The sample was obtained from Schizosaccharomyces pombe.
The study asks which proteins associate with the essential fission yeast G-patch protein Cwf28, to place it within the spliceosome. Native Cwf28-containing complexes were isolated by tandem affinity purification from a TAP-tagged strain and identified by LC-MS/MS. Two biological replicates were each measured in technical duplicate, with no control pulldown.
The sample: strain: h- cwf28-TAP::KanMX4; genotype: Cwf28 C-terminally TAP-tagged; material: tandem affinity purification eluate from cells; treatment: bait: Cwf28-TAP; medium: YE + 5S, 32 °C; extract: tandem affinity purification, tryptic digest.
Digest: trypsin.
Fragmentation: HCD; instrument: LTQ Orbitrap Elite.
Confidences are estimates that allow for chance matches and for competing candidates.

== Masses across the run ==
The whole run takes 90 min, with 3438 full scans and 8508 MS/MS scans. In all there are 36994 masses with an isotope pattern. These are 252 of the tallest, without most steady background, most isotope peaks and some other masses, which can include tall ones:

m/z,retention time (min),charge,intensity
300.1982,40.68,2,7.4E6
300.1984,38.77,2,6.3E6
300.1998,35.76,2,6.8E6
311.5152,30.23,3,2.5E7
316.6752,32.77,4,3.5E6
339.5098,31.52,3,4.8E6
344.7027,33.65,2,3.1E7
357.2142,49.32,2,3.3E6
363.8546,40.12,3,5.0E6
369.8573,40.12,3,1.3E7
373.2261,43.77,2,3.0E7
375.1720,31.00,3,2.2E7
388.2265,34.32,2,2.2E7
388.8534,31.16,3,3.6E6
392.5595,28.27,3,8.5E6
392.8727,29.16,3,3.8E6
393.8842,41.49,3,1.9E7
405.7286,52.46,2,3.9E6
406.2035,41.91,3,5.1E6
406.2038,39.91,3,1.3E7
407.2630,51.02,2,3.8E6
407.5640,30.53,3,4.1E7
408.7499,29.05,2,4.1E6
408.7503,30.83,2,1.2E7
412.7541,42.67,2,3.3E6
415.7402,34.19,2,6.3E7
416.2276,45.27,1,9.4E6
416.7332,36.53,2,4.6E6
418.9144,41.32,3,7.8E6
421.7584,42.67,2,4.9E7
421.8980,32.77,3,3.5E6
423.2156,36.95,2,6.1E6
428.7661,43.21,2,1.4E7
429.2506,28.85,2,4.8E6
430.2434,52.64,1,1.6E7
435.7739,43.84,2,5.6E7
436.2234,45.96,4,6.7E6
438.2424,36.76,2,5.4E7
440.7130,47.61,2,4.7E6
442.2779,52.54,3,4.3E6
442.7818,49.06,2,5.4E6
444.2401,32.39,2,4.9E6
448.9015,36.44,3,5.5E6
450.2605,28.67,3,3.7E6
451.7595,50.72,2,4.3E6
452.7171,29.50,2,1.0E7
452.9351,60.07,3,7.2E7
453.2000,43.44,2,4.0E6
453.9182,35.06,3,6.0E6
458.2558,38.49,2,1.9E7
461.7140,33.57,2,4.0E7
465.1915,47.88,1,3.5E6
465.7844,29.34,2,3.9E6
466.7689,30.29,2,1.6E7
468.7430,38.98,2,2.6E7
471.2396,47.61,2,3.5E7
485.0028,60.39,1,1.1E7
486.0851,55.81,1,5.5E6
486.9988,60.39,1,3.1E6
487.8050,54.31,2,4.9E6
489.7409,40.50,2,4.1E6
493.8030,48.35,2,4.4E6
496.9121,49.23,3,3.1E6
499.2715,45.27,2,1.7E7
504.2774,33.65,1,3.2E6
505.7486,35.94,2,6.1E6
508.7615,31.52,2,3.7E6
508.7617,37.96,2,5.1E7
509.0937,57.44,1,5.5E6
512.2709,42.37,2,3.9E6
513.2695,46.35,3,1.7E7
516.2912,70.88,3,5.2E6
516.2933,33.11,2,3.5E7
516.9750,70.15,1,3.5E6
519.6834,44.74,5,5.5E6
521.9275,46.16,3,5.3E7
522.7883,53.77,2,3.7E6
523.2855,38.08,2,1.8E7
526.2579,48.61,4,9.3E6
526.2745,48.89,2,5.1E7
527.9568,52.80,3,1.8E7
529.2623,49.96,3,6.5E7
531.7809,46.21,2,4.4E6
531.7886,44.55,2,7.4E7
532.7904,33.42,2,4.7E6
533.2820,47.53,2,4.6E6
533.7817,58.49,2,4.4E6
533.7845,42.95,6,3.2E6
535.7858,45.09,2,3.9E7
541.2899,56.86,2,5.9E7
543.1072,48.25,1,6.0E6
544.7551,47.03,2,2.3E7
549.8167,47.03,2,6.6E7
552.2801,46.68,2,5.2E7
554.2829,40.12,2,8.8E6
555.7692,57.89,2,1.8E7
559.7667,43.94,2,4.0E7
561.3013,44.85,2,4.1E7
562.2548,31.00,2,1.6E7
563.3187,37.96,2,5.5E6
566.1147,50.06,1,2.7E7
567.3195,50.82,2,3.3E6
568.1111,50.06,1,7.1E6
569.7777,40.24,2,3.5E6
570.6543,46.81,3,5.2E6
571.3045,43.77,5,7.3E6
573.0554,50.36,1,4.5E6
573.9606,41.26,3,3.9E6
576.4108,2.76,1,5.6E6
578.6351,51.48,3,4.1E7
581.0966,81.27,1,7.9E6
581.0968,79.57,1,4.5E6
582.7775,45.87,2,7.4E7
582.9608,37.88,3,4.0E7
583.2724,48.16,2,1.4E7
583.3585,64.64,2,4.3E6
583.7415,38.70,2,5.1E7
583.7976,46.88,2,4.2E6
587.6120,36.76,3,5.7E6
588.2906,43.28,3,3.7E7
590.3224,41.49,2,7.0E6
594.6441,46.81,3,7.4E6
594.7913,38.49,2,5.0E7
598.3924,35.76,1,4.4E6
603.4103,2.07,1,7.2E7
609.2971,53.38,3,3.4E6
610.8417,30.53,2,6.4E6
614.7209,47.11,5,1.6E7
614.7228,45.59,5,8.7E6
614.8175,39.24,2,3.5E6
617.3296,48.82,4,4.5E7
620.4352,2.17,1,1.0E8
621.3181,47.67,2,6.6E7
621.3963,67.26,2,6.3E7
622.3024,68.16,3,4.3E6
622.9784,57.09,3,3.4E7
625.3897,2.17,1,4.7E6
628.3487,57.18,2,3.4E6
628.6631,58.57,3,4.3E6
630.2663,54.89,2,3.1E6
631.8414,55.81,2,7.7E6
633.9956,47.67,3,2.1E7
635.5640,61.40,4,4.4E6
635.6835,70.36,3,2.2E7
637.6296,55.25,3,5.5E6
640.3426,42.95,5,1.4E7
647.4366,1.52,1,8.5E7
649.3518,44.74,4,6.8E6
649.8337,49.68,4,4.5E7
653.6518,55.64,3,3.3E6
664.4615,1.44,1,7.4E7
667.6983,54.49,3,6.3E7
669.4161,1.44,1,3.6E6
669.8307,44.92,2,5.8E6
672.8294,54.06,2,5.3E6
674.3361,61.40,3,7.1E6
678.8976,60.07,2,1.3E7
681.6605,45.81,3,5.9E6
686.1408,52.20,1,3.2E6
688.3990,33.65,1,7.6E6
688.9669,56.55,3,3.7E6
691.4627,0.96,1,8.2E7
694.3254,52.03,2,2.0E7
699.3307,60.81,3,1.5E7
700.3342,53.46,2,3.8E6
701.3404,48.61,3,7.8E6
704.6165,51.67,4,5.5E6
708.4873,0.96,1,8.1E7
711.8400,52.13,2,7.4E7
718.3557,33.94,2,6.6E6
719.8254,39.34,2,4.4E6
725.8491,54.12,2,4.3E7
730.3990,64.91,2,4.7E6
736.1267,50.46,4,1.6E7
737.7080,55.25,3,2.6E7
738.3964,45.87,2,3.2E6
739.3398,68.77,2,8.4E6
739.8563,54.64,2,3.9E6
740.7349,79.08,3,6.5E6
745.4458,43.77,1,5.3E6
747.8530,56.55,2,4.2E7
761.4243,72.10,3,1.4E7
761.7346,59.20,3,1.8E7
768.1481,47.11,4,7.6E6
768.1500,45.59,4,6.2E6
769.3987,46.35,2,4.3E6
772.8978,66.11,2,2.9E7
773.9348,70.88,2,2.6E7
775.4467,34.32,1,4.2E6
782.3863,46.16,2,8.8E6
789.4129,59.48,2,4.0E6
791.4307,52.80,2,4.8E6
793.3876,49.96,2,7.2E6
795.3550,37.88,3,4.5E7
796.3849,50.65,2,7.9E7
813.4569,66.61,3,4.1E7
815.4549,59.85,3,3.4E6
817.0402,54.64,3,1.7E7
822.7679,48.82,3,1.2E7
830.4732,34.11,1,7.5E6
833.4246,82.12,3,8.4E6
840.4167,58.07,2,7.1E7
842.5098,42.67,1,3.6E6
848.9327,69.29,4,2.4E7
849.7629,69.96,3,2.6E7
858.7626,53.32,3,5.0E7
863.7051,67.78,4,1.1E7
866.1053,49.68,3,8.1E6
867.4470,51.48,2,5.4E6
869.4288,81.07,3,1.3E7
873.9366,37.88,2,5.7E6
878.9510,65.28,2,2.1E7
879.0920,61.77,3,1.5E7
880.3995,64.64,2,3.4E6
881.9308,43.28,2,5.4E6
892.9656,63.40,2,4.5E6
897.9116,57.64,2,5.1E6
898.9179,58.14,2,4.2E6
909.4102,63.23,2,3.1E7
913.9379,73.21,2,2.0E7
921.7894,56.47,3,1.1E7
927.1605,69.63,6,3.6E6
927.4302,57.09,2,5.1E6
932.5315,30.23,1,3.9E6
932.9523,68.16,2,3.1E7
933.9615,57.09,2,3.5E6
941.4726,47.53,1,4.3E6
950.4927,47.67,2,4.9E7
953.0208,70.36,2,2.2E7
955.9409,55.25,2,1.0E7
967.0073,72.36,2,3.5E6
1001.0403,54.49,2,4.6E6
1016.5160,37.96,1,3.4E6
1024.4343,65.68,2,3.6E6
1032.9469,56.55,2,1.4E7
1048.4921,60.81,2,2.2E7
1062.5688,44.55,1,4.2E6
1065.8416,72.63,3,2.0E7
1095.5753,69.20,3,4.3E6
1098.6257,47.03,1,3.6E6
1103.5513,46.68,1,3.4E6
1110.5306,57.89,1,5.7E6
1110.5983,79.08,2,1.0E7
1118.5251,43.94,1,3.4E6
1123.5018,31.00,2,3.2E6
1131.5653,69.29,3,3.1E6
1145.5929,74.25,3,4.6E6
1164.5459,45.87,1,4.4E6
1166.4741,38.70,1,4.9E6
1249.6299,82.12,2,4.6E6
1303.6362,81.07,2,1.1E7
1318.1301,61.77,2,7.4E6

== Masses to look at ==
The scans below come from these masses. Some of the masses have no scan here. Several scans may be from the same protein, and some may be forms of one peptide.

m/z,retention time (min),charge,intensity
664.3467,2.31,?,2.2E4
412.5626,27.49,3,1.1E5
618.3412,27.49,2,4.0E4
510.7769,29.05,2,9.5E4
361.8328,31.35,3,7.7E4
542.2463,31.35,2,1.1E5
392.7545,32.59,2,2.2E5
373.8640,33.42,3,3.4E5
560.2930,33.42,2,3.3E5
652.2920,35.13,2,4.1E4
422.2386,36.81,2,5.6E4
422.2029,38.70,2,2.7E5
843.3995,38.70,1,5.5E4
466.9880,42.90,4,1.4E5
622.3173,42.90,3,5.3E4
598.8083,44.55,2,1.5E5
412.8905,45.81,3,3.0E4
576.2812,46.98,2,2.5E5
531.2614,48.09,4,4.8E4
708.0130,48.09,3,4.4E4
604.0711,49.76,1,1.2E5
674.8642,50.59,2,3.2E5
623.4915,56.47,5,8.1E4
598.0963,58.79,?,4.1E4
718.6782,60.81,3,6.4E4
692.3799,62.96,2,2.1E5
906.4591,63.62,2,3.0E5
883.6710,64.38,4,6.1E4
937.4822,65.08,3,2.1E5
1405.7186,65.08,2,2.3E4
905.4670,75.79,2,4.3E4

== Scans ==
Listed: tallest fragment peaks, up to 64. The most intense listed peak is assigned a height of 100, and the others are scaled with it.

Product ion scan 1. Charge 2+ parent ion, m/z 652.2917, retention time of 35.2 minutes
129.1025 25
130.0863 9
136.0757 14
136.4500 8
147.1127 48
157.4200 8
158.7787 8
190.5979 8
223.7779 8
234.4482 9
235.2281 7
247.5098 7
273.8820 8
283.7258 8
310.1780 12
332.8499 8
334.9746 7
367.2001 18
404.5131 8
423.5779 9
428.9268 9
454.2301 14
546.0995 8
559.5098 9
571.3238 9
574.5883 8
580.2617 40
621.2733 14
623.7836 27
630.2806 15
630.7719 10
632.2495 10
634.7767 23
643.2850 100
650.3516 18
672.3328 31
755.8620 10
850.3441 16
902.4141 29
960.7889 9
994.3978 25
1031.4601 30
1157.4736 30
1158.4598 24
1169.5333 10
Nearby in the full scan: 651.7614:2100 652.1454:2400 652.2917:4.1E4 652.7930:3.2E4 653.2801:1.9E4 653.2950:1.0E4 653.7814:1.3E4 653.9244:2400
Peak assignments: 147.1127 is y(1) +K, 310.1780 is y(2) +Y, 367.2001 is y(3) +G, 454.2301 is y(4) +S, 650.3516 is y(6) +PV, 902.4141 is y(8) +TE(na), 1031.4601 is y(9) +E, 580.2617 is y(10)++ +Q, 623.7836 is y(11)++ +S, 850.3441 is b(8), 994.3978 is b(10) +SG, 1157.4736 is b(11) +Y, 129.1025 is y(1)-H2O, 130.0863 is y(1)-NH3, 643.2850 is precursor-H2O++, 136.0757 is immonium Y
Peptide candidates:
1) GSQETEPVSGYK plus a sodium ion in place of a proton (+21.982 Da), site not determined 90%

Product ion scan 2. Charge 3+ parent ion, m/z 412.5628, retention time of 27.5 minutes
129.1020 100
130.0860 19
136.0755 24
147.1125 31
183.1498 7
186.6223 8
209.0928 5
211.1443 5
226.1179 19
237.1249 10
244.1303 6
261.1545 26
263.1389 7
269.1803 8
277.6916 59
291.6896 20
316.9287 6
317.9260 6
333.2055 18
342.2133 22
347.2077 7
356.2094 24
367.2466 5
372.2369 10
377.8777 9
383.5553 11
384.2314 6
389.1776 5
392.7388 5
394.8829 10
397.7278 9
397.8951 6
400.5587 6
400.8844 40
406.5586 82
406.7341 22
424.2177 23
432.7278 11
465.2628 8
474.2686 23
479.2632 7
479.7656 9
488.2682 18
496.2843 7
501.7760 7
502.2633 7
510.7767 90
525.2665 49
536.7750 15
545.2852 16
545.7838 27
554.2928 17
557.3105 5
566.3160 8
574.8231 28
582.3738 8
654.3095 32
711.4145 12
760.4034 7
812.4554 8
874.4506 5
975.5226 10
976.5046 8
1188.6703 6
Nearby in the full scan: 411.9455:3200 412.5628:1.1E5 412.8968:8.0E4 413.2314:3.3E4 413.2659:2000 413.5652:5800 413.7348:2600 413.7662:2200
Peak assignments: 147.1125 is y(1) +K, 261.1545 is y(2) +N, 424.2177 is y(3) +Y, 525.2665 is y(4) +T, 263.1389 is y(4)++, 654.3095 is y(5) +E, 432.7278 is y(7)++ +PI, 510.7767 is y(8)++ +R, 574.8231 is y(9)++ +K, 372.2369 is b(3) +SKR, 186.6223 is b(3)++, 582.3738 is b(5) +PI, 291.6896 is b(5)++, 711.4145 is b(6) +E, 356.2094 is b(6)++, 812.4554 is b(7) +T, 406.7341 is b(7)++, 975.5226 is b(8) +Y, 488.2682 is b(8)++, 545.2852 is b(9)++ +N, 129.1020 is y(1)-H2O, 130.0860 is y(1)-NH3, 244.1303 is y(2)-NH3, 501.7760 is y(8)-H2O++, 502.2633 is y(8)-NH3++, 566.3160 is y(9)-NH3++, 347.2077 is b(6)-H2O++, 397.7278 is b(7)-H2O++, 479.2632 is b(8)-H2O++, 536.7750 is b(9)-NH3++, 406.5586 is precursor-H2O+++, 183.1498 is internal PI-CO, 211.1443 is internal PI, 367.2466 is internal RPI, 496.2843 is internal RPIE, 136.0755 is immonium Y
Peptide candidates:
1) SKRPIETYNK 99%

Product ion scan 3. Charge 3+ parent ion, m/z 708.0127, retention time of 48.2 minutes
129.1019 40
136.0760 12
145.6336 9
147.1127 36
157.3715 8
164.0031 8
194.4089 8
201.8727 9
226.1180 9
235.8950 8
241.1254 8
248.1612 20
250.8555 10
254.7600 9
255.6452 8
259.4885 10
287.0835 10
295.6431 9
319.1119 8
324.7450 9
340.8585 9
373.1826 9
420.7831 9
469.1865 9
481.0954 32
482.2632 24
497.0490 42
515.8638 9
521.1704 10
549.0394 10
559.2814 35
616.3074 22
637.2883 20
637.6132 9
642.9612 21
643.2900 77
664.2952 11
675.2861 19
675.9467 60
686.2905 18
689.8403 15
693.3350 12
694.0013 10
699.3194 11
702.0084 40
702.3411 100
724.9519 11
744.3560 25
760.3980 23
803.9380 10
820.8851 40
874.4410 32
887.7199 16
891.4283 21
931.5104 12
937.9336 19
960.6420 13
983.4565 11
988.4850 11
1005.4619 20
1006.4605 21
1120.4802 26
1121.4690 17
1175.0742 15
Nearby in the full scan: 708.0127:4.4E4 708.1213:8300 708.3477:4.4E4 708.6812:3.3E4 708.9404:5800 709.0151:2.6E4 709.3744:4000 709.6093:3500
Peak assignments: 147.1127 is y(1) +K, 248.1612 is y(2) +T, 482.2632 is y(4) +YA, 744.3560 is y(6) +FD, 891.4283 is y(7) +F, 1005.4619 is y(8) +N, 1120.4802 is y(9) +D, 983.4565 is y(16)++, 760.3980 is b(6), 874.4410 is b(7) +N, 559.2814 is b(9)++ +KD, 616.3074 is b(10)++ +N, 689.8403 is b(11)++ +F, 820.8851 is b(13)++ +FD, 937.9336 is b(15)++ +YA, 129.1019 is y(1)-H2O, 702.0084 is precursor-H2O+++, 702.3411 is precursor-NH3+++, 136.0760 is immonium Y, 1006.4605 is y(8) M+1
Peptide candidates:
1) RPIETYNKDNFFDYATK 99%

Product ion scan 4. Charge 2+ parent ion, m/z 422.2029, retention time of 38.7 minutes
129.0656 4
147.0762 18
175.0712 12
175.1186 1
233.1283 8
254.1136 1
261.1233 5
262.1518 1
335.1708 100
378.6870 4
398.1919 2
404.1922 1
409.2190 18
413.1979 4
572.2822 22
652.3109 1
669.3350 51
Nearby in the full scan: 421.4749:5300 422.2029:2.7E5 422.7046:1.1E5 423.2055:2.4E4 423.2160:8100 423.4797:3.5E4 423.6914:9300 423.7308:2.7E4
Peak assignments: 175.1186 is y(1) +R, 262.1518 is y(2) +S, 409.2190 is y(3) +F, 572.2822 is y(4) +Y, 669.3350 is y(5) +P, 335.1708 is y(5)++, 378.6870 is y(6)++ +S, 175.0712 is b(2) +SS, 652.3109 is y(5)-NH3, 254.1136 is b(3)-H2O, 147.0762 is a(2), 413.1979 is precursor-H2O++, 233.1283 is internal PY-CO, 261.1233 is internal PY
Peptide candidates:
1) SSPYFSR 99%

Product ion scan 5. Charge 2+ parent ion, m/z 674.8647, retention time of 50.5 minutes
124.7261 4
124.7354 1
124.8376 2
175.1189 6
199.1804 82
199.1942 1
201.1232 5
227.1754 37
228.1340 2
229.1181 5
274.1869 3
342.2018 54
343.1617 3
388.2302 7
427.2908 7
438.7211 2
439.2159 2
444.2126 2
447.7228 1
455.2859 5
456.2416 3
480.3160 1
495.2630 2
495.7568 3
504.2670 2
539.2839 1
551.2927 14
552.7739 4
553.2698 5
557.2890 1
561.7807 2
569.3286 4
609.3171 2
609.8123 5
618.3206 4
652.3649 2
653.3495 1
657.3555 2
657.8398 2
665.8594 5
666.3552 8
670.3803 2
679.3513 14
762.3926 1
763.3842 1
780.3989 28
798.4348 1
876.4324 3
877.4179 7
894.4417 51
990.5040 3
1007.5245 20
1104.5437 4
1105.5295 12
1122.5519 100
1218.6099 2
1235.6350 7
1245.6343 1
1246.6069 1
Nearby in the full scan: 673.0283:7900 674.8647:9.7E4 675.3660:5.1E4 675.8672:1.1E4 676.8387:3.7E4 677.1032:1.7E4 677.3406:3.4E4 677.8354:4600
Peak assignments: 175.1189 is y(1) +R, 274.1869 is y(2) +V, 388.2302 is y(3) +N, 551.2927 is y(4) +Y, 679.3513 is y(5) +Q, 780.3989 is y(6) +T, 894.4417 is y(7) +N, 447.7228 is y(7)++, 1007.5245 is y(8) +L, 504.2670 is y(8)++, 1122.5519 is y(9) +D, 561.7807 is y(9)++, 1235.6350 is y(10) +I, 618.3206 is y(10)++, 227.1754 is b(2) +II, 342.2018 is b(3) +D, 455.2859 is b(4) +L, 569.3286 is b(5) +N, 670.3803 is b(6) +T, 798.4348 is b(7) +Q, 762.3926 is y(6)-H2O, 876.4324 is y(7)-H2O, 877.4179 is y(7)-NH3, 438.7211 is y(7)-H2O++, 439.2159 is y(7)-NH3++, 990.5040 is y(8)-NH3, 495.2630 is y(8)-H2O++, 495.7568 is y(8)-NH3++, 1104.5437 is y(9)-H2O, 1105.5295 is y(9)-NH3, 552.7739 is y(9)-H2O++, 553.2698 is y(9)-NH3++, 1218.6099 is y(10)-NH3, 609.3171 is y(10)-H2O++, 609.8123 is y(10)-NH3++, 652.3649 is b(6)-H2O, 653.3495 is b(6)-NH3, 199.1804 is a(2), 427.2908 is a(4), 665.8594 is precursor-H2O++, 666.3552 is precursor-NH3++, 201.1232 is internal ID-CO, 228.1340 is internal LN, 229.1181 is internal ID, 343.1617 is internal DLN, 456.2416 is internal IDLN
Peptide candidates:
1) IIDLNTQYNVR 99%

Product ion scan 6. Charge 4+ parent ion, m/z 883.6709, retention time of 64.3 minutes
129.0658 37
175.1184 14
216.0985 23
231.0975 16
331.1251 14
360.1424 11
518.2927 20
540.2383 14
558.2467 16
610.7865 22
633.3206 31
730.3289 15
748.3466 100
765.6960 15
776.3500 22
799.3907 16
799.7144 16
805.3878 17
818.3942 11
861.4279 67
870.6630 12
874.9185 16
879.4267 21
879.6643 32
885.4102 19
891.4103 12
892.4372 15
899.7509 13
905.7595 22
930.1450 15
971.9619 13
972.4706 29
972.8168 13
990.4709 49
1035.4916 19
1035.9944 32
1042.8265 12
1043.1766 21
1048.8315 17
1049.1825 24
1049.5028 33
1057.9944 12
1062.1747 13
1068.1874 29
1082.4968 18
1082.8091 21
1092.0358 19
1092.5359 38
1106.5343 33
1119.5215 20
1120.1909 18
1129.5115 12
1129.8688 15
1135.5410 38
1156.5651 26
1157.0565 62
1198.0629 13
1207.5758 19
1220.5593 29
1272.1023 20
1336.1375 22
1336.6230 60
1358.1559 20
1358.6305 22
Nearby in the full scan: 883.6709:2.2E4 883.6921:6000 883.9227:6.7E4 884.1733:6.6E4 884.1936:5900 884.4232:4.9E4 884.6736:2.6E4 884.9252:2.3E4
Peak assignments: 175.1184 is y(1) +R, 518.2927 is y(4) +ETL, 633.3206 is y(5) +D, 748.3466 is y(6) +D, 861.4279 is y(7) +L, 990.4709 is y(8) +E, 1119.5215 is y(9) +E, 1220.5593 is y(10) +T, 610.7865 is y(10)++, 891.4103 is y(15)++, 1048.8315 is y(27)+++, 129.0658 is b(2) +GA, 216.0985 is b(3) +S, 331.1251 is b(4) +D, 558.2467 is b(7) +GGL, 818.3942 is b(9) +FI, 1035.4916 is b(20)++, 1092.0358 is b(21)++ +I, 1156.5651 is b(22)++ +E, 1336.1375 is b(25)++ +TEE, 730.3289 is y(6)-H2O, 972.4706 is y(8)-H2O, 1082.4968 is y(18)-H2O++, 540.2383 is b(7)-H2O, 1198.0629 is b(23)-H2O++, 879.4267 is precursor-NH3++++, 231.0975 is internal ET, 360.1424 is internal ETE, 1035.9944 is b(20)++ M+1, 1092.5359 is b(21)++ M+1, 1157.0565 is b(22)++ M+1
Peptide candidates:
1) GASDGGLFIPHSPNRFPGFDIETEELDDETLR 99%

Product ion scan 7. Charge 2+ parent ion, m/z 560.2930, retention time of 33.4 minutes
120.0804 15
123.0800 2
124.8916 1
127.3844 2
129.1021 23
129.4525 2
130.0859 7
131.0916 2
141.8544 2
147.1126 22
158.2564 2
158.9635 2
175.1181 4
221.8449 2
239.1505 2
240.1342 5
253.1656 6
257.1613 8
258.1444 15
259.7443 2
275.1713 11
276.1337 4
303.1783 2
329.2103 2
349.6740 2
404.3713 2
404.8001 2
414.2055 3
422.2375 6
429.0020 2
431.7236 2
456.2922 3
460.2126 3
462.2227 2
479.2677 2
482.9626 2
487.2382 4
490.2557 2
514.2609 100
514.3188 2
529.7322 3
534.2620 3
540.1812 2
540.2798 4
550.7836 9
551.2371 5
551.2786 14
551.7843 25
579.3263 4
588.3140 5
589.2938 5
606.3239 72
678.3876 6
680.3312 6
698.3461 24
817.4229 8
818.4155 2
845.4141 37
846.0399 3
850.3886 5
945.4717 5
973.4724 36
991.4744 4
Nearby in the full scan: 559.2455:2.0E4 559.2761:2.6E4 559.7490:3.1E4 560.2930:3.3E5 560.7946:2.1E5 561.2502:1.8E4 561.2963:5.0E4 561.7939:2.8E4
Peak assignments: 147.1126 is y(1) +K, 275.1713 is y(2) +Q, 422.2375 is y(3) +F, 606.3239 is y(5) +PS, 850.3886 is y(7) +ED, 514.2609 is b(4), 698.3461 is b(6) +PS, 349.6740 is b(6)++, 845.4141 is b(7) +F, 973.4724 is b(8) +Q, 487.2382 is b(8)++, 129.1021 is y(1)-H2O, 130.0859 is y(1)-NH3, 257.1613 is y(2)-H2O, 258.1444 is y(2)-NH3, 588.3140 is y(5)-H2O, 589.2938 is y(5)-NH3, 253.1656 is b(2)-NH3, 680.3312 is b(6)-H2O, 414.2055 is b(7)-H2O++, 817.4229 is a(7), 945.4717 is a(8), 551.7843 is precursor-NH3++, 276.1337 is internal FQ, 120.0804 is immonium F
Peptide candidates:
1) IREDPSFQK 99%

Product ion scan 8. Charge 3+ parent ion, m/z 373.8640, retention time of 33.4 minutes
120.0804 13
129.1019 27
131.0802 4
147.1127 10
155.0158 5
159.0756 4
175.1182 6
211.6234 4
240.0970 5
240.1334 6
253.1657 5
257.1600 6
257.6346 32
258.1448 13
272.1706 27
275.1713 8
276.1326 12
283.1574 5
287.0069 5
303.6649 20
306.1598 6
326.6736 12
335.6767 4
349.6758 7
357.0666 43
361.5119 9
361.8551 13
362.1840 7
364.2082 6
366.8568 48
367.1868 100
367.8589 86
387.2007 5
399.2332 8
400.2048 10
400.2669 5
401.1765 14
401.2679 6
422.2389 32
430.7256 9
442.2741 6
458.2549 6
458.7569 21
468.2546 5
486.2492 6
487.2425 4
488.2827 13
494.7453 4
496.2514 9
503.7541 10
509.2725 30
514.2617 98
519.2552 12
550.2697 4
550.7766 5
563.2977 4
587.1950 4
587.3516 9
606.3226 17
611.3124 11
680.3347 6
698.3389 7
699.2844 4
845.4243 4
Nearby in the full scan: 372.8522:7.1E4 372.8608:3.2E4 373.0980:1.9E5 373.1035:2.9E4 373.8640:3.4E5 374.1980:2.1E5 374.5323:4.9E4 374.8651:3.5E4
Same neutral mass as scan 7, at another charge and at about the same time. Recurring here: that scan's b(6), b(6)++, b(7), b(8)++, y(1), y(2), y(3) and y(5).
Peak assignments: 147.1127 is y(1) +K, 275.1713 is y(2) +Q, 422.2389 is y(3) +F, 211.6234 is y(3)++, 509.2725 is y(4) +S, 606.3226 is y(5) +P, 303.6649 is y(5)++, 503.7541 is y(8)++ +RED, 399.2332 is b(3) +IRE, 514.2617 is b(4) +D, 257.6346 is b(4)++, 611.3124 is b(5) +P, 306.1598 is b(5)++, 698.3389 is b(6) +S, 349.6758 is b(6)++, 845.4243 is b(7) +F, 487.2425 is b(8)++ +Q, 129.1019 is y(1)-H2O, 257.1600 is y(2)-H2O, 258.1448 is y(2)-NH3, 494.7453 is y(8)-H2O++, 253.1657 is b(2)-NH3, 496.2514 is b(4)-H2O, 680.3347 is b(6)-H2O, 367.8589 is precursor-H2O+++, 276.1326 is internal FQ, 401.1765 is internal RED, 120.0804 is immonium F
Peptide candidates:
1) IREDPSFQK 99%

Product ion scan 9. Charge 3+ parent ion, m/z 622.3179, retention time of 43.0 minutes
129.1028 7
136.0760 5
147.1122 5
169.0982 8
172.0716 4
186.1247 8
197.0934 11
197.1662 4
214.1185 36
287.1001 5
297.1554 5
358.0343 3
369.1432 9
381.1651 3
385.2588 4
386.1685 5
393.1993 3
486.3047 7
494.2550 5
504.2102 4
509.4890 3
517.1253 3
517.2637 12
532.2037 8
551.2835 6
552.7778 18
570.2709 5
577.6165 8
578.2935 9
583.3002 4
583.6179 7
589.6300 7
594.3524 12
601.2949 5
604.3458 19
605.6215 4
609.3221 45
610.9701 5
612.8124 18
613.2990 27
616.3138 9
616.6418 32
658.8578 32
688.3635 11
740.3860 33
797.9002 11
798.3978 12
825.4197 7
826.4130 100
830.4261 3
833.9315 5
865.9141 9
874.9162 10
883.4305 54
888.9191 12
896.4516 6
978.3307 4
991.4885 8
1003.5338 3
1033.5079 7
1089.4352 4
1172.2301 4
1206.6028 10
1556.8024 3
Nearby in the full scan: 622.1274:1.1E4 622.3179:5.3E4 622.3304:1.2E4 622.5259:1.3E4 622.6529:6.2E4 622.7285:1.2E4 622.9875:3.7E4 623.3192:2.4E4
Peak assignments: 385.2588 is y(3) +LPR, 688.3635 is y(6) +SSE, 825.4197 is y(7) +H, 896.4516 is y(8) +A, 1033.5079 is y(9) +H, 517.2637 is y(9)++, 552.7778 is y(10)++ +A, 609.3221 is y(11)++ +L, 658.8578 is y(12)++ +V, 740.3860 is y(13)++ +Y, 797.9002 is y(14)++ +D, 826.4130 is y(15)++ +G, 883.4305 is y(16)++ +N, 214.1185 is b(2) +VN, 386.1685 is b(4) +GD, 874.9162 is y(16)-NH3++, 197.0934 is b(2)-NH3, 369.1432 is b(4)-NH3, 532.2037 is b(5)-NH3, 186.1247 is a(2), 616.3138 is precursor-H2O+++, 616.6418 is precursor-NH3+++, 172.0716 is internal NG, 287.1001 is internal NGD, 136.0760 is immonium Y, 798.3978 is y(14)++ M+1
Peptide candidates:
1) VNGDYVLAHAHSSELPR 90%

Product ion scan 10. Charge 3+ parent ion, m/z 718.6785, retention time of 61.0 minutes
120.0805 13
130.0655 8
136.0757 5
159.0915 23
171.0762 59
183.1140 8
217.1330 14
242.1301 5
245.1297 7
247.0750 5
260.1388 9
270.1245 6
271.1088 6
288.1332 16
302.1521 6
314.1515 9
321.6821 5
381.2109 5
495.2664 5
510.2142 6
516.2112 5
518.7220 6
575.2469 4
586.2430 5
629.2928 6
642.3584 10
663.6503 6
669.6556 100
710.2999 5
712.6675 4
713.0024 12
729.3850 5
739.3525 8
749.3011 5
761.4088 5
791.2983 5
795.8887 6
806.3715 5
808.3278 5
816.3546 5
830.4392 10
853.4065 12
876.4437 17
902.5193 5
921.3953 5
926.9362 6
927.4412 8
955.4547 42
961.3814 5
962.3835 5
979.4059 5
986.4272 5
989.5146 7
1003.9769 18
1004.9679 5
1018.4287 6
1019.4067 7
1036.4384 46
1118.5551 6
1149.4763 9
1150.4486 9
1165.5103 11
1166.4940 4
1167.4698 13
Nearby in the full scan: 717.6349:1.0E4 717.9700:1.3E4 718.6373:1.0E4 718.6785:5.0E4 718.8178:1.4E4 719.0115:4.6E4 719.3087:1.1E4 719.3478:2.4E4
Peak assignments: 761.4088 is y(6), 381.2109 is y(6)++, 876.4437 is y(7) +D, 989.5146 is y(8) +L, 495.2664 is y(8)++, 1118.5551 is y(9) +E, 739.3525 is y(12)++ +ETE, 795.8887 is y(13)++ +I, 853.4065 is y(14)++ +D, 926.9362 is y(15)++ +F, 955.4547 is y(16)++ +G, 1003.9769 is y(17)++ +P, 669.6556 is y(17)+++, 245.1297 is b(2) +FP, 302.1521 is b(3) +G, 806.3715 is b(7), 1165.5103 is b(10) +TEE, 217.1330 is a(2), 712.6675 is precursor-H2O+++, 713.0024 is precursor-NH3+++, 120.0805 is immonium F, 927.4412 is y(15)++ M+1
Peptide candidates:
1) FPGFDIETEELDDETLRK 99%

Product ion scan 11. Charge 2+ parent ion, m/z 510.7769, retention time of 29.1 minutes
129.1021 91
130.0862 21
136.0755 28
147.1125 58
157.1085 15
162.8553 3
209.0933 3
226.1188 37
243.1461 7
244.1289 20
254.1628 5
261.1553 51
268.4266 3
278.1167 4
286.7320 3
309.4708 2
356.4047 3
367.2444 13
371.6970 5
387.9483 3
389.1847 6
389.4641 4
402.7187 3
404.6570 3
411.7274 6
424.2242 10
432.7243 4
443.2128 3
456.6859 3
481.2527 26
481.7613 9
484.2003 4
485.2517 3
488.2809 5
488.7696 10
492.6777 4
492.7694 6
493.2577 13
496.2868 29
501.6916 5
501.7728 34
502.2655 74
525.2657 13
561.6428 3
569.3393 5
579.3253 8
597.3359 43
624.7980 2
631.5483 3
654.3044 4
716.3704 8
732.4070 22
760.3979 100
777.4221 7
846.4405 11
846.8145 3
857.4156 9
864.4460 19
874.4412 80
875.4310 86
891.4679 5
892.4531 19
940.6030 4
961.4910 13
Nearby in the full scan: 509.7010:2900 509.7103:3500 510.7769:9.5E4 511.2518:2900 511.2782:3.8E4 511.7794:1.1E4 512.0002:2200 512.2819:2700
Compared with scan 2, this peptide measures about 215.13 Da lighter. The peaks in common include that scan's y(1), y(2), y(4), y(5) and y(7)++. Moved by the same mass: that scan's b(5) to 367.2444 (b(3) here), b(6) to 496.2868 (b(4) here), b(7) to 597.3359 (b(5) here), b(8) to 760.3979 (b(6) here).
Peak assignments: 147.1125 is y(1) +K, 261.1553 is y(2) +N, 525.2657 is y(4) +TY, 654.3044 is y(5) +E, 864.4460 is y(7) +PI, 432.7243 is y(7)++, 254.1628 is b(2) +RP, 367.2444 is b(3) +I, 496.2868 is b(4) +E, 597.3359 is b(5) +T, 760.3979 is b(6) +Y, 874.4412 is b(7) +N, 129.1021 is y(1)-H2O, 130.0862 is y(1)-NH3, 243.1461 is y(2)-H2O, 244.1289 is y(2)-NH3, 846.4405 is y(7)-H2O, 579.3253 is b(5)-H2O, 371.6970 is b(6)-H2O++, 857.4156 is b(7)-NH3, 569.3393 is a(5), 732.4070 is a(6), 501.7728 is precursor-H2O++, 502.2655 is precursor-NH3++, 136.0755 is immonium Y
Peptide candidates:
1) RPIETYNK 99%

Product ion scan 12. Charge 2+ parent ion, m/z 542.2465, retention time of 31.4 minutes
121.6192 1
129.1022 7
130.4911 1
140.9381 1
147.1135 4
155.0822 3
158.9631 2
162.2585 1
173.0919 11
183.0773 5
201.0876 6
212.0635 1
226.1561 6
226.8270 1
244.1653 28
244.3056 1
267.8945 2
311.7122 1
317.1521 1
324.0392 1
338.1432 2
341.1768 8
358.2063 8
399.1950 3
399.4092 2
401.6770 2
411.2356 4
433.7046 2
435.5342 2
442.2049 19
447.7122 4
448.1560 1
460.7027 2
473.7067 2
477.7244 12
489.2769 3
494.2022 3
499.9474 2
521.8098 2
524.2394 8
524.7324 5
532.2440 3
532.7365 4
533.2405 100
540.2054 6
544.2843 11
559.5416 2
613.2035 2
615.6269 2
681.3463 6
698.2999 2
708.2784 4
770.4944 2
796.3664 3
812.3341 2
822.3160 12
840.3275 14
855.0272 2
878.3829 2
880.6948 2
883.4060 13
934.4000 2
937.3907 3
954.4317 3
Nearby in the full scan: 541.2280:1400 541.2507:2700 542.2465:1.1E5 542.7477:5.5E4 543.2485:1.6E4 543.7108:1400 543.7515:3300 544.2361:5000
Peak assignments: 147.1135 is y(1) +K, 244.1653 is y(2) +P, 358.2063 is y(3) +N, 544.2843 is y(4) +W, 681.3463 is y(5) +H, 341.1768 is y(5)++, 796.3664 is y(6) +D, 883.4060 is y(7) +S, 442.2049 is y(7)++, 954.4317 is y(8) +A, 477.7244 is y(8)++, 201.0876 is b(2) +EA, 540.2054 is b(5) +SDH, 840.3275 is b(7) +WN, 937.3907 is b(8) +P, 129.1022 is y(1)-H2O, 226.1561 is y(2)-H2O, 183.0773 is b(2)-H2O, 708.2784 is b(6)-H2O, 822.3160 is b(7)-H2O, 173.0919 is a(2), 812.3341 is a(7), 533.2405 is precursor-H2O++
Peptide candidates:
1) EASDHWNPK 99%

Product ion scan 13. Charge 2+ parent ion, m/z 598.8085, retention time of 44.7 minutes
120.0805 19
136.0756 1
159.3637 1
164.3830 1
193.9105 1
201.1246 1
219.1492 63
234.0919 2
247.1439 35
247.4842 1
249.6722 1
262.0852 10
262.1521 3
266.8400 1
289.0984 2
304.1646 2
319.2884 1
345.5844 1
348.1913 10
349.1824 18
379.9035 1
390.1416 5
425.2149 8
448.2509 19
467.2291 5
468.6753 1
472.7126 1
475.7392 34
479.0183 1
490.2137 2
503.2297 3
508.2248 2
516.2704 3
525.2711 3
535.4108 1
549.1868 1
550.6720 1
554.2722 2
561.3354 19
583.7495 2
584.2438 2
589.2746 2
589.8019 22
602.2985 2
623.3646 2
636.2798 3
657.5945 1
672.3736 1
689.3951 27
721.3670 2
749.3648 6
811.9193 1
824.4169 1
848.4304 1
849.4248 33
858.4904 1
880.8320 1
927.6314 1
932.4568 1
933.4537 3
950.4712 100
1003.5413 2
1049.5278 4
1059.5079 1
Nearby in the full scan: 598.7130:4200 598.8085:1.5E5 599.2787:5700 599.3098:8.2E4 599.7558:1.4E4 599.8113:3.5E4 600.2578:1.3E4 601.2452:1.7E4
Peak assignments: 262.1521 is y(2) +SR, 349.1824 is y(3) +S, 448.2509 is y(4) +V, 561.3354 is y(5) +I, 689.3951 is y(6) +Q, 849.4248 is y(7) +C(cam), 425.2149 is y(7)++, 950.4712 is y(8) +T, 475.7392 is y(8)++, 525.2711 is y(9)++ +V, 247.1439 is b(2) +FV, 348.1913 is b(3) +T, 508.2248 is b(4) +C(cam), 636.2798 is b(5) +Q, 749.3648 is b(6) +I, 848.4304 is b(7) +V, 932.4568 is y(8)-H2O, 467.2291 is y(8)-NH3++, 516.2704 is y(9)-H2O++, 490.2137 is b(4)-H2O, 219.1492 is a(2), 721.3670 is a(6), 589.8019 is precursor-H2O++, 201.1246 is internal VT, 234.0919 is internal TC(cam)-CO, 262.0852 is internal TC(cam), 289.0984 is internal C(cam)Q, 390.1416 is internal TC(cam)Q, 503.2297 is internal TC(cam)QI, 120.0805 is immonium F
Peptide candidates:
1) FVTC(cam)QIVSSR 99%

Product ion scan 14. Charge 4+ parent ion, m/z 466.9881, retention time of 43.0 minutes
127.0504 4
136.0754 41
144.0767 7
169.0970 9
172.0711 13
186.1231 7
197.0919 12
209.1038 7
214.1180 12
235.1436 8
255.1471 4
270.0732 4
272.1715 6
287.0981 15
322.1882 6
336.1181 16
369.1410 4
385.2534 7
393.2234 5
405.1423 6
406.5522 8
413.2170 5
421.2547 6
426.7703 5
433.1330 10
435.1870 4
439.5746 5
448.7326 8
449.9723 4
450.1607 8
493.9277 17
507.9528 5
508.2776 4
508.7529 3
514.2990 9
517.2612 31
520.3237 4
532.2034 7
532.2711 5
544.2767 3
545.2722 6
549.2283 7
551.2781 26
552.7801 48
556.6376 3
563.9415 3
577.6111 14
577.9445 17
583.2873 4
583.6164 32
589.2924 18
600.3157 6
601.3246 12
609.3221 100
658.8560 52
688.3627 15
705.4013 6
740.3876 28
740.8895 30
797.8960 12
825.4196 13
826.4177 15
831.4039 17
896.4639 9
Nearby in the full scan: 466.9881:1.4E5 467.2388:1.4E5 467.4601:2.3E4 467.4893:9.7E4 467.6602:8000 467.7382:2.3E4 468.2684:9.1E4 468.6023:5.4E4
Same neutral mass as scan 9, in a different charge state and at about the same time. Recurring here: that scan's y(8), y(9)++, y(10)++, y(11)++, y(12)++, y(13)++, y(14)++ and y(15)++.
Peak assignments: 272.1715 is y(2) +PR, 385.2534 is y(3) +L, 514.2990 is y(4) +E, 601.3246 is y(5) +S, 688.3627 is y(6) +S, 825.4196 is y(7) +H, 413.2170 is y(7)++, 896.4639 is y(8) +A, 448.7326 is y(8)++, 517.2612 is y(9)++ +H, 552.7801 is y(10)++ +A, 609.3221 is y(11)++ +L, 406.5522 is y(11)+++, 658.8560 is y(12)++ +V, 439.5746 is y(12)+++, 740.3876 is y(13)++ +Y, 493.9277 is y(13)+++, 797.8960 is y(14)++ +D, 532.2711 is y(14)+++, 826.4177 is y(15)++ +G, 551.2781 is y(15)+++, 214.1180 is b(2) +VN, 549.2283 is b(5) +GDY, 589.2924 is b(11)++, 255.1471 is y(2)-NH3, 508.7529 is y(9)-NH3++, 600.3157 is y(11)-H2O++, 197.0919 is b(2)-NH3, 369.1410 is b(4)-NH3, 532.2034 is b(5)-NH3, 186.1231 is a(2), 144.0767 is internal NG-CO, 172.0711 is internal NG, 209.1038 is internal AH, 287.0981 is internal NGD, 322.1882 is internal LAH, 336.1181 is internal GDY, 393.2234 is internal LAHA, 421.2547 is internal VLAH, 435.1870 is internal GDYV, 450.1607 is internal NGDY, 136.0754 is immonium Y, 740.8895 is y(13)++ M+1
Peptide candidates:
1) VNGDYVLAHAHSSELPR 99%

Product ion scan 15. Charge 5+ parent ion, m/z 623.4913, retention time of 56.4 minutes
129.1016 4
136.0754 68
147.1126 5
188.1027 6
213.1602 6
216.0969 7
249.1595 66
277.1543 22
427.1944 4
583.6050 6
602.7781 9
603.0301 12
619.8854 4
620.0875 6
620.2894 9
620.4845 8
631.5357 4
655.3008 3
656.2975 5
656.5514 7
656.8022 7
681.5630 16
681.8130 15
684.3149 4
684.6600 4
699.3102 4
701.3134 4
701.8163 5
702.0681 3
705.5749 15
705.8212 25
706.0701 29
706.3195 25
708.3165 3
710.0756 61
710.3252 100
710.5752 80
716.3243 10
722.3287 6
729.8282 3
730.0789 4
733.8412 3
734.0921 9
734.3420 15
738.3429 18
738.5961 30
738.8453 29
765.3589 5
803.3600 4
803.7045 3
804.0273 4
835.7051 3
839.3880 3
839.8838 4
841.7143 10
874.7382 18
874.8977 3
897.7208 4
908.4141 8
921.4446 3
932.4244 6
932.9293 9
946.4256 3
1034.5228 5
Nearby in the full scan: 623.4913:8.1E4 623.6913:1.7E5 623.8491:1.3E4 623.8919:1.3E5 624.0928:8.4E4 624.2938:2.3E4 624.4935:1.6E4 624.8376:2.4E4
Peak assignments: 147.1126 is y(1) +K, 716.3243 is y(6), 427.1944 is y(7)++ +H, 839.3880 is y(13)++, 874.8977 is y(14)++ +A, 583.6050 is y(14)+++, 932.4244 is y(15)++ +D, 722.3287 is y(18)+++ +DSV, 803.3600 is y(20)+++ +DK, 841.7143 is y(21)+++ +D, 874.7382 is y(22)+++ +V, 908.4141 is y(23)+++ +T, 946.4256 is y(24)+++ +N, 277.1543 is b(2) +YL, 129.1016 is y(1)-H2O, 699.3102 is y(6)-NH3, 710.3252 is b(13)-NH3++, 249.1595 is a(2), 619.8854 is precursor-H2O^5, 620.0875 is precursor-NH3^5, 188.1027 is internal NT-CO, 216.0969 is internal NT, 136.0754 is immonium Y, 620.2894 is precursor-NH3^5 M+1, 620.4845 is precursor-NH3^5 M+2, 839.8838 is y(13)++ M+1, 932.9293 is y(15)++ M+1
Peptide candidates:
1) YLNTVDDKDSVDAYNRFPFHSYFGDK 90%

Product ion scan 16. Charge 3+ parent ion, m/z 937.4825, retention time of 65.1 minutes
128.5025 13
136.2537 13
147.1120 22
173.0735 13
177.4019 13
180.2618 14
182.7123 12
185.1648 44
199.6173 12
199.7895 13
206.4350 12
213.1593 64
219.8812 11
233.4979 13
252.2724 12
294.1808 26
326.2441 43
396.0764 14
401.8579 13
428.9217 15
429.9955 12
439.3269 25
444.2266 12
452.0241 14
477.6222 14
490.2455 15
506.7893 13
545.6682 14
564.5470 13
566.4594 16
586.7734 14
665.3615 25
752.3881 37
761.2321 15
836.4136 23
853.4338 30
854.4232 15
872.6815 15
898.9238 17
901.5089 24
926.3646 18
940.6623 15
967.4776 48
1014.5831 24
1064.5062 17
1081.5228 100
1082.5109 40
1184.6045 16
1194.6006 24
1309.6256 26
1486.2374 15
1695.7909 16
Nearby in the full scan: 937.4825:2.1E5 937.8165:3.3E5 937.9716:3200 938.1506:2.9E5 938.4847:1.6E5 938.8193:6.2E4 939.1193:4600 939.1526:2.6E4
Peak assignments: 147.1120 is y(1) +K, 294.1808 is y(2) +F, 665.3615 is y(6), 752.3881 is y(7) +S, 853.4338 is y(8) +T, 967.4776 is y(9) +N, 1081.5228 is y(10) +N, 1194.6006 is y(11) +I, 1309.6256 is y(12) +D, 1695.7909 is y(16), 898.9238 is y(17)++ +T, 213.1593 is b(2) +LV, 326.2441 is b(3) +L, 439.3269 is b(4) +L, 901.5089 is b(8), 1014.5831 is b(9) +L, 836.4136 is y(8)-NH3, 1064.5062 is y(10)-NH3, 185.1648 is a(2)
Peptide candidates:
1) LVLLGNQYLTSGNQDINNTSNGSLFK 99%

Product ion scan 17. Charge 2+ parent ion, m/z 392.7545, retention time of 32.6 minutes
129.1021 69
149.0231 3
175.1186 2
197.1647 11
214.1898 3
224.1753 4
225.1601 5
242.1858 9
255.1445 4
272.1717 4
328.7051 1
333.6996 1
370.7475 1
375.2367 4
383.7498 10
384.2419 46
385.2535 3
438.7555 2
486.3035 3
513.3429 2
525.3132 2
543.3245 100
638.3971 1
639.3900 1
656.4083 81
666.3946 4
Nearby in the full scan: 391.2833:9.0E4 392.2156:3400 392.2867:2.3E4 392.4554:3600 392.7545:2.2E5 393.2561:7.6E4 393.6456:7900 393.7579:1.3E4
Peak assignments: 175.1186 is y(1) +R, 272.1717 is y(2) +P, 385.2535 is y(3) +I, 486.3035 is y(4) +T, 543.3245 is y(5) +G, 656.4083 is y(6) +L, 328.7051 is y(6)++, 242.1858 is b(2) +KL, 513.3429 is b(5) +GTI, 255.1445 is y(2)-NH3, 525.3132 is y(5)-H2O, 638.3971 is y(6)-H2O, 224.1753 is b(2)-H2O, 225.1601 is b(2)-NH3, 214.1898 is a(2), 383.7498 is precursor-H2O++, 384.2419 is precursor-NH3++
Peptide candidates:
1) KLGTIPR 99%

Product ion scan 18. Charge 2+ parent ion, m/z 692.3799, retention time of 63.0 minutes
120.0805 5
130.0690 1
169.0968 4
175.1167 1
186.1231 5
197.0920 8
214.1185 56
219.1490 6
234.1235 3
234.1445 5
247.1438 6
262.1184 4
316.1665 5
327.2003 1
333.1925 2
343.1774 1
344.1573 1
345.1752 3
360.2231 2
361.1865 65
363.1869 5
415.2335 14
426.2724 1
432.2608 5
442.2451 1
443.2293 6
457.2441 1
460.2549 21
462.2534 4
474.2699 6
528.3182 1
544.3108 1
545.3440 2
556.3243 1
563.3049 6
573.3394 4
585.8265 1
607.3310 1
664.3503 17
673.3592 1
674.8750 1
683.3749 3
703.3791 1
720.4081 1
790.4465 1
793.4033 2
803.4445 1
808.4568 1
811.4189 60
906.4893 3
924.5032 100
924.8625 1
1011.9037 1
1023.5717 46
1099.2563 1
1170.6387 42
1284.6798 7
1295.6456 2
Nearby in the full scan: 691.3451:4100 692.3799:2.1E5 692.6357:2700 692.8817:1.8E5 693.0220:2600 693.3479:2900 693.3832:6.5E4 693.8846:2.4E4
Peak assignments: 234.1445 is y(2) +SK, 363.1869 is y(3) +E, 462.2534 is y(4) +V, 563.3049 is y(5) +T, 664.3503 is y(6) +T, 811.4189 is y(7) +F, 924.5032 is y(8) +I, 1023.5717 is y(9) +V, 1170.6387 is y(10) +F, 585.8265 is y(10)++, 1284.6798 is y(11) +N, 214.1185 is b(2) +VN, 361.1865 is b(3) +F, 460.2549 is b(4) +V, 573.3394 is b(5) +I, 720.4081 is b(6) +F, 345.1752 is y(3)-H2O, 793.4033 is y(7)-H2O, 906.4893 is y(8)-H2O, 197.0920 is b(2)-NH3, 343.1774 is b(3)-H2O, 344.1573 is b(3)-NH3, 442.2451 is b(4)-H2O, 443.2293 is b(4)-NH3, 703.3791 is b(6)-NH3, 803.4445 is b(7)-H2O, 186.1231 is a(2), 333.1925 is a(3), 432.2608 is a(4), 545.3440 is a(5), 683.3749 is precursor-H2O++, 219.1490 is internal FV-CO, 234.1235 is internal NF-CO, 247.1438 is internal FV, 262.1184 is internal NF, 474.2699 is internal NFVI, 120.0805 is immonium F
Peptide candidates:
1) VNFVIFTTVESK 99%

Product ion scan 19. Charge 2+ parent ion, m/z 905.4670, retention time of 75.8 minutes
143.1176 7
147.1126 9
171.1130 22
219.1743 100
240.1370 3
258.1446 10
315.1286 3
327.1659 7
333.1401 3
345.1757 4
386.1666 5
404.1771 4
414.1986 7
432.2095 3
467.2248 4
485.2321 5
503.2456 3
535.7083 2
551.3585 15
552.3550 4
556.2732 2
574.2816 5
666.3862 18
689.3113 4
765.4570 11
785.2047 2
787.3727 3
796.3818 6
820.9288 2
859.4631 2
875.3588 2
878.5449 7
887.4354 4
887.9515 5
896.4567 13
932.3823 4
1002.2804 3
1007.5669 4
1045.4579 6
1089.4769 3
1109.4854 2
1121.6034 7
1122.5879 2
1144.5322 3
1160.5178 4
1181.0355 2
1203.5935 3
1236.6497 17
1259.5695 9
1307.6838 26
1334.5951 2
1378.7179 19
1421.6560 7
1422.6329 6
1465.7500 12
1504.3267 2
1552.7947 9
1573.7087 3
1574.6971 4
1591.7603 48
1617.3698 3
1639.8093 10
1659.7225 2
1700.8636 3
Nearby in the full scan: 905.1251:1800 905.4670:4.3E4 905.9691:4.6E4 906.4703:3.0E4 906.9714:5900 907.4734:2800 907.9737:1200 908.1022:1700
Peak assignments: nothing assigned
Peptide candidates: no peptide assigned

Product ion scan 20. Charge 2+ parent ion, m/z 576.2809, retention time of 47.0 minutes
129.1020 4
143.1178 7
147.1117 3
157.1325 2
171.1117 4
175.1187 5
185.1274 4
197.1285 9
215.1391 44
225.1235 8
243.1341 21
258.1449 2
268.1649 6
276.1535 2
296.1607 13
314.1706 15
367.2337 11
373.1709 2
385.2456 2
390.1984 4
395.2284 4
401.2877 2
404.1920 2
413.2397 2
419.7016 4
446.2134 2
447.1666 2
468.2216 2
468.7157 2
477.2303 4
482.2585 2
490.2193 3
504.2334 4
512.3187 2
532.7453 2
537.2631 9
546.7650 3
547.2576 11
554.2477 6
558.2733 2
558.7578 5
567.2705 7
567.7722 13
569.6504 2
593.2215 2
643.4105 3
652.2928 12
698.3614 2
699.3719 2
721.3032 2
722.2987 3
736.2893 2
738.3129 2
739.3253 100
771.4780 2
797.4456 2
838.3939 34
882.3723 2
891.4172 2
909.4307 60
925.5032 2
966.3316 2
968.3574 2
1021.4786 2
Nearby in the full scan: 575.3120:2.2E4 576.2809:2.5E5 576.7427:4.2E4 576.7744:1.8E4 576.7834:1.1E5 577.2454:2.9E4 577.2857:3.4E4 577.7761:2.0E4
Peak assignments: 147.1117 is y(1) +K, 276.1535 is y(2) +E, 390.1984 is y(3) +N, 537.2631 is y(4) +F, 652.2928 is y(5) +D, 739.3253 is y(6) +S, 838.3939 is y(7) +V, 419.7016 is y(7)++, 909.4307 is y(8) +A, 243.1341 is b(2) +EL, 314.1706 is b(3) +A, 413.2397 is b(4) +V, 129.1020 is y(1)-H2O, 258.1449 is y(2)-H2O, 373.1709 is y(3)-NH3, 722.2987 is y(6)-NH3, 891.4172 is y(8)-H2O, 446.2134 is y(8)-H2O++, 225.1235 is b(2)-H2O, 296.1607 is b(3)-H2O, 395.2284 is b(4)-H2O, 482.2585 is b(5)-H2O, 215.1391 is a(2), 385.2456 is a(4), 567.7722 is precursor-NH3++, 143.1178 is internal AV-CO, 157.1325 is internal LA-CO, 171.1117 is internal AV, 185.1274 is internal LA
Peptide candidates:
1) ELAVSDFNEK 99%

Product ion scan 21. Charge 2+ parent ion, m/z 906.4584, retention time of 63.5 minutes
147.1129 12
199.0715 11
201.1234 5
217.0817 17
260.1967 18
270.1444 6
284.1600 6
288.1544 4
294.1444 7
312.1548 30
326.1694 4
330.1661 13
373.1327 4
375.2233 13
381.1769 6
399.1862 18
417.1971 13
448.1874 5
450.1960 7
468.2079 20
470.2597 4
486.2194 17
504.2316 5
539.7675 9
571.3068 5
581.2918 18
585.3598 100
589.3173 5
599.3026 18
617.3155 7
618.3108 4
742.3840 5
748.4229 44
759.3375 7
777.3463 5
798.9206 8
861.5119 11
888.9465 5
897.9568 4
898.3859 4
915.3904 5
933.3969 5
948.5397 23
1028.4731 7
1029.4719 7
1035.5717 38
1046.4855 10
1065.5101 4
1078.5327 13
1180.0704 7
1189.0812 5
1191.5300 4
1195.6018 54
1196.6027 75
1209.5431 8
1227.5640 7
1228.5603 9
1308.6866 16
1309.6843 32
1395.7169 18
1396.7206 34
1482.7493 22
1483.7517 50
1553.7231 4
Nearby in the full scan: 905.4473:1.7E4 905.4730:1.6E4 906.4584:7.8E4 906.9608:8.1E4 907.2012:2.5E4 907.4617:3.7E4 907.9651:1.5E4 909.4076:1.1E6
Peak assignments: 147.1129 is y(1) +K, 260.1967 is y(2) +I, 375.2233 is y(3) +D, 585.3598 is y(5) +PL, 748.4229 is y(6) +Y, 861.5119 is y(7) +I, 948.5397 is y(8) +S, 1035.5717 is y(9) +S, 1195.6018 is y(10) +C(cam), 1308.6866 is y(11) +L, 1395.7169 is y(12) +S, 1482.7493 is y(13) +S, 217.0817 is b(2) +ES, 330.1661 is b(3) +I, 417.1971 is b(4) +S, 504.2316 is b(5) +S, 617.3155 is b(6) +L, 777.3463 is b(7) +C(cam), 1227.5640 is b(11), 199.0715 is b(2)-H2O, 312.1548 is b(3)-H2O, 399.1862 is b(4)-H2O, 486.2194 is b(5)-H2O, 599.3026 is b(6)-H2O, 759.3375 is b(7)-H2O, 933.3969 is b(9)-H2O, 1046.4855 is b(10)-H2O, 1209.5431 is b(11)-H2O, 589.3173 is a(6), 201.1234 is internal SI, 270.1444 is internal SIS-H2O, 288.1544 is internal SIS, 326.1694 is internal PLD, 448.1874 is internal SSLC(cam), 1196.6027 is y(10) M+1, 1228.5603 is b(11) M+1
Peptide candidates:
1) ESISSLC(cam)SSIYPLDIK 99%

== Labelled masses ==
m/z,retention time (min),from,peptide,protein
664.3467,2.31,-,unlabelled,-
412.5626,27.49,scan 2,SKRPIETYNK,cwf11
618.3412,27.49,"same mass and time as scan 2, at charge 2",SKRPIETYNK,cwf11
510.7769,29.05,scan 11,RPIETYNK,cwf11
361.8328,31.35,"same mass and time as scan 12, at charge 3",EASDHWNPK,cwf11
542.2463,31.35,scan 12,EASDHWNPK,cwf11
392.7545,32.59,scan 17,KLGTIPR,rpl3401 (or a close relative)
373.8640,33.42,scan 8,IREDPSFQK,rpl501 (or a close relative)
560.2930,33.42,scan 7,IREDPSFQK,rpl501 (or a close relative)
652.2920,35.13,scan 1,"GSQETEPVSGYK plus a sodium ion in place of a proton (+21.982 Da), site not determined",cwf11
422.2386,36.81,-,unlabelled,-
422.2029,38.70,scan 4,SSPYFSR,rpl501 (or a close relative)
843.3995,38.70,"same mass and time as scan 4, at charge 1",SSPYFSR,rpl501 (or a close relative)
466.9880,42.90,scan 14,VNGDYVLAHAHSSELPR,rpl501 (or a close relative)
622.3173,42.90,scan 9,VNGDYVLAHAHSSELPR,rpl501 (or a close relative)
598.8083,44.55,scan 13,FVTC(cam)QIVSSR,rpl501 (or a close relative)
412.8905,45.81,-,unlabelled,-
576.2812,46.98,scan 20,ELAVSDFNEK,SPCC645.12c
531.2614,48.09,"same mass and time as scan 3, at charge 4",RPIETYNKDNFFDYATK,cwf11
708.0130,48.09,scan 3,RPIETYNKDNFFDYATK,cwf11
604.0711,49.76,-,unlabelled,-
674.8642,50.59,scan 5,IIDLNTQYNVR,cwf11
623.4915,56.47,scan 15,YLNTVDDKDSVDAYNRFPFHSYFGDK,cwf11
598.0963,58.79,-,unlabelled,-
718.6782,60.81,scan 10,FPGFDIETEELDDETLRK,rpl501 (or a close relative)
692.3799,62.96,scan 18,VNFVIFTTVESK,cwf11
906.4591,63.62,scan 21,ESISSLC(cam)SSIYPLDIK,cwf11
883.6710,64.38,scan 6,GASDGGLFIPHSPNRFPGFDIETEELDDETLR,rpl501 (or a close relative)
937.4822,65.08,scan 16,LVLLGNQYLTSGNQDINNTSNGSLFK,cwf11
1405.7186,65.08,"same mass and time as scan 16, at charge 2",LVLLGNQYLTSGNQDINNTSNGSLFK,cwf11
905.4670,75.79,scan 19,unlabelled,-

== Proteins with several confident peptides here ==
- Scans 1, 2, 3, 5, 11, 12, 15, 16, 18 and 21: 10 peptides of Pre-mRNA-splicing factor cwf11 (cwf11, O94508). These scans cover residues 869-913, 1005-1030, 1039-1065, 1096-1107 and 1178-1198 of its 1284 residues.
- Scans 4, 6, 7, 8, 9, 10, 13 and 14: 6 peptides of Large ribosomal subunit protein uL18A (rpl501, P52822). These scans cover residues 9-15, 59-85, 165-197 and 247-255 of its 294 residues. Each could also come from a close relative.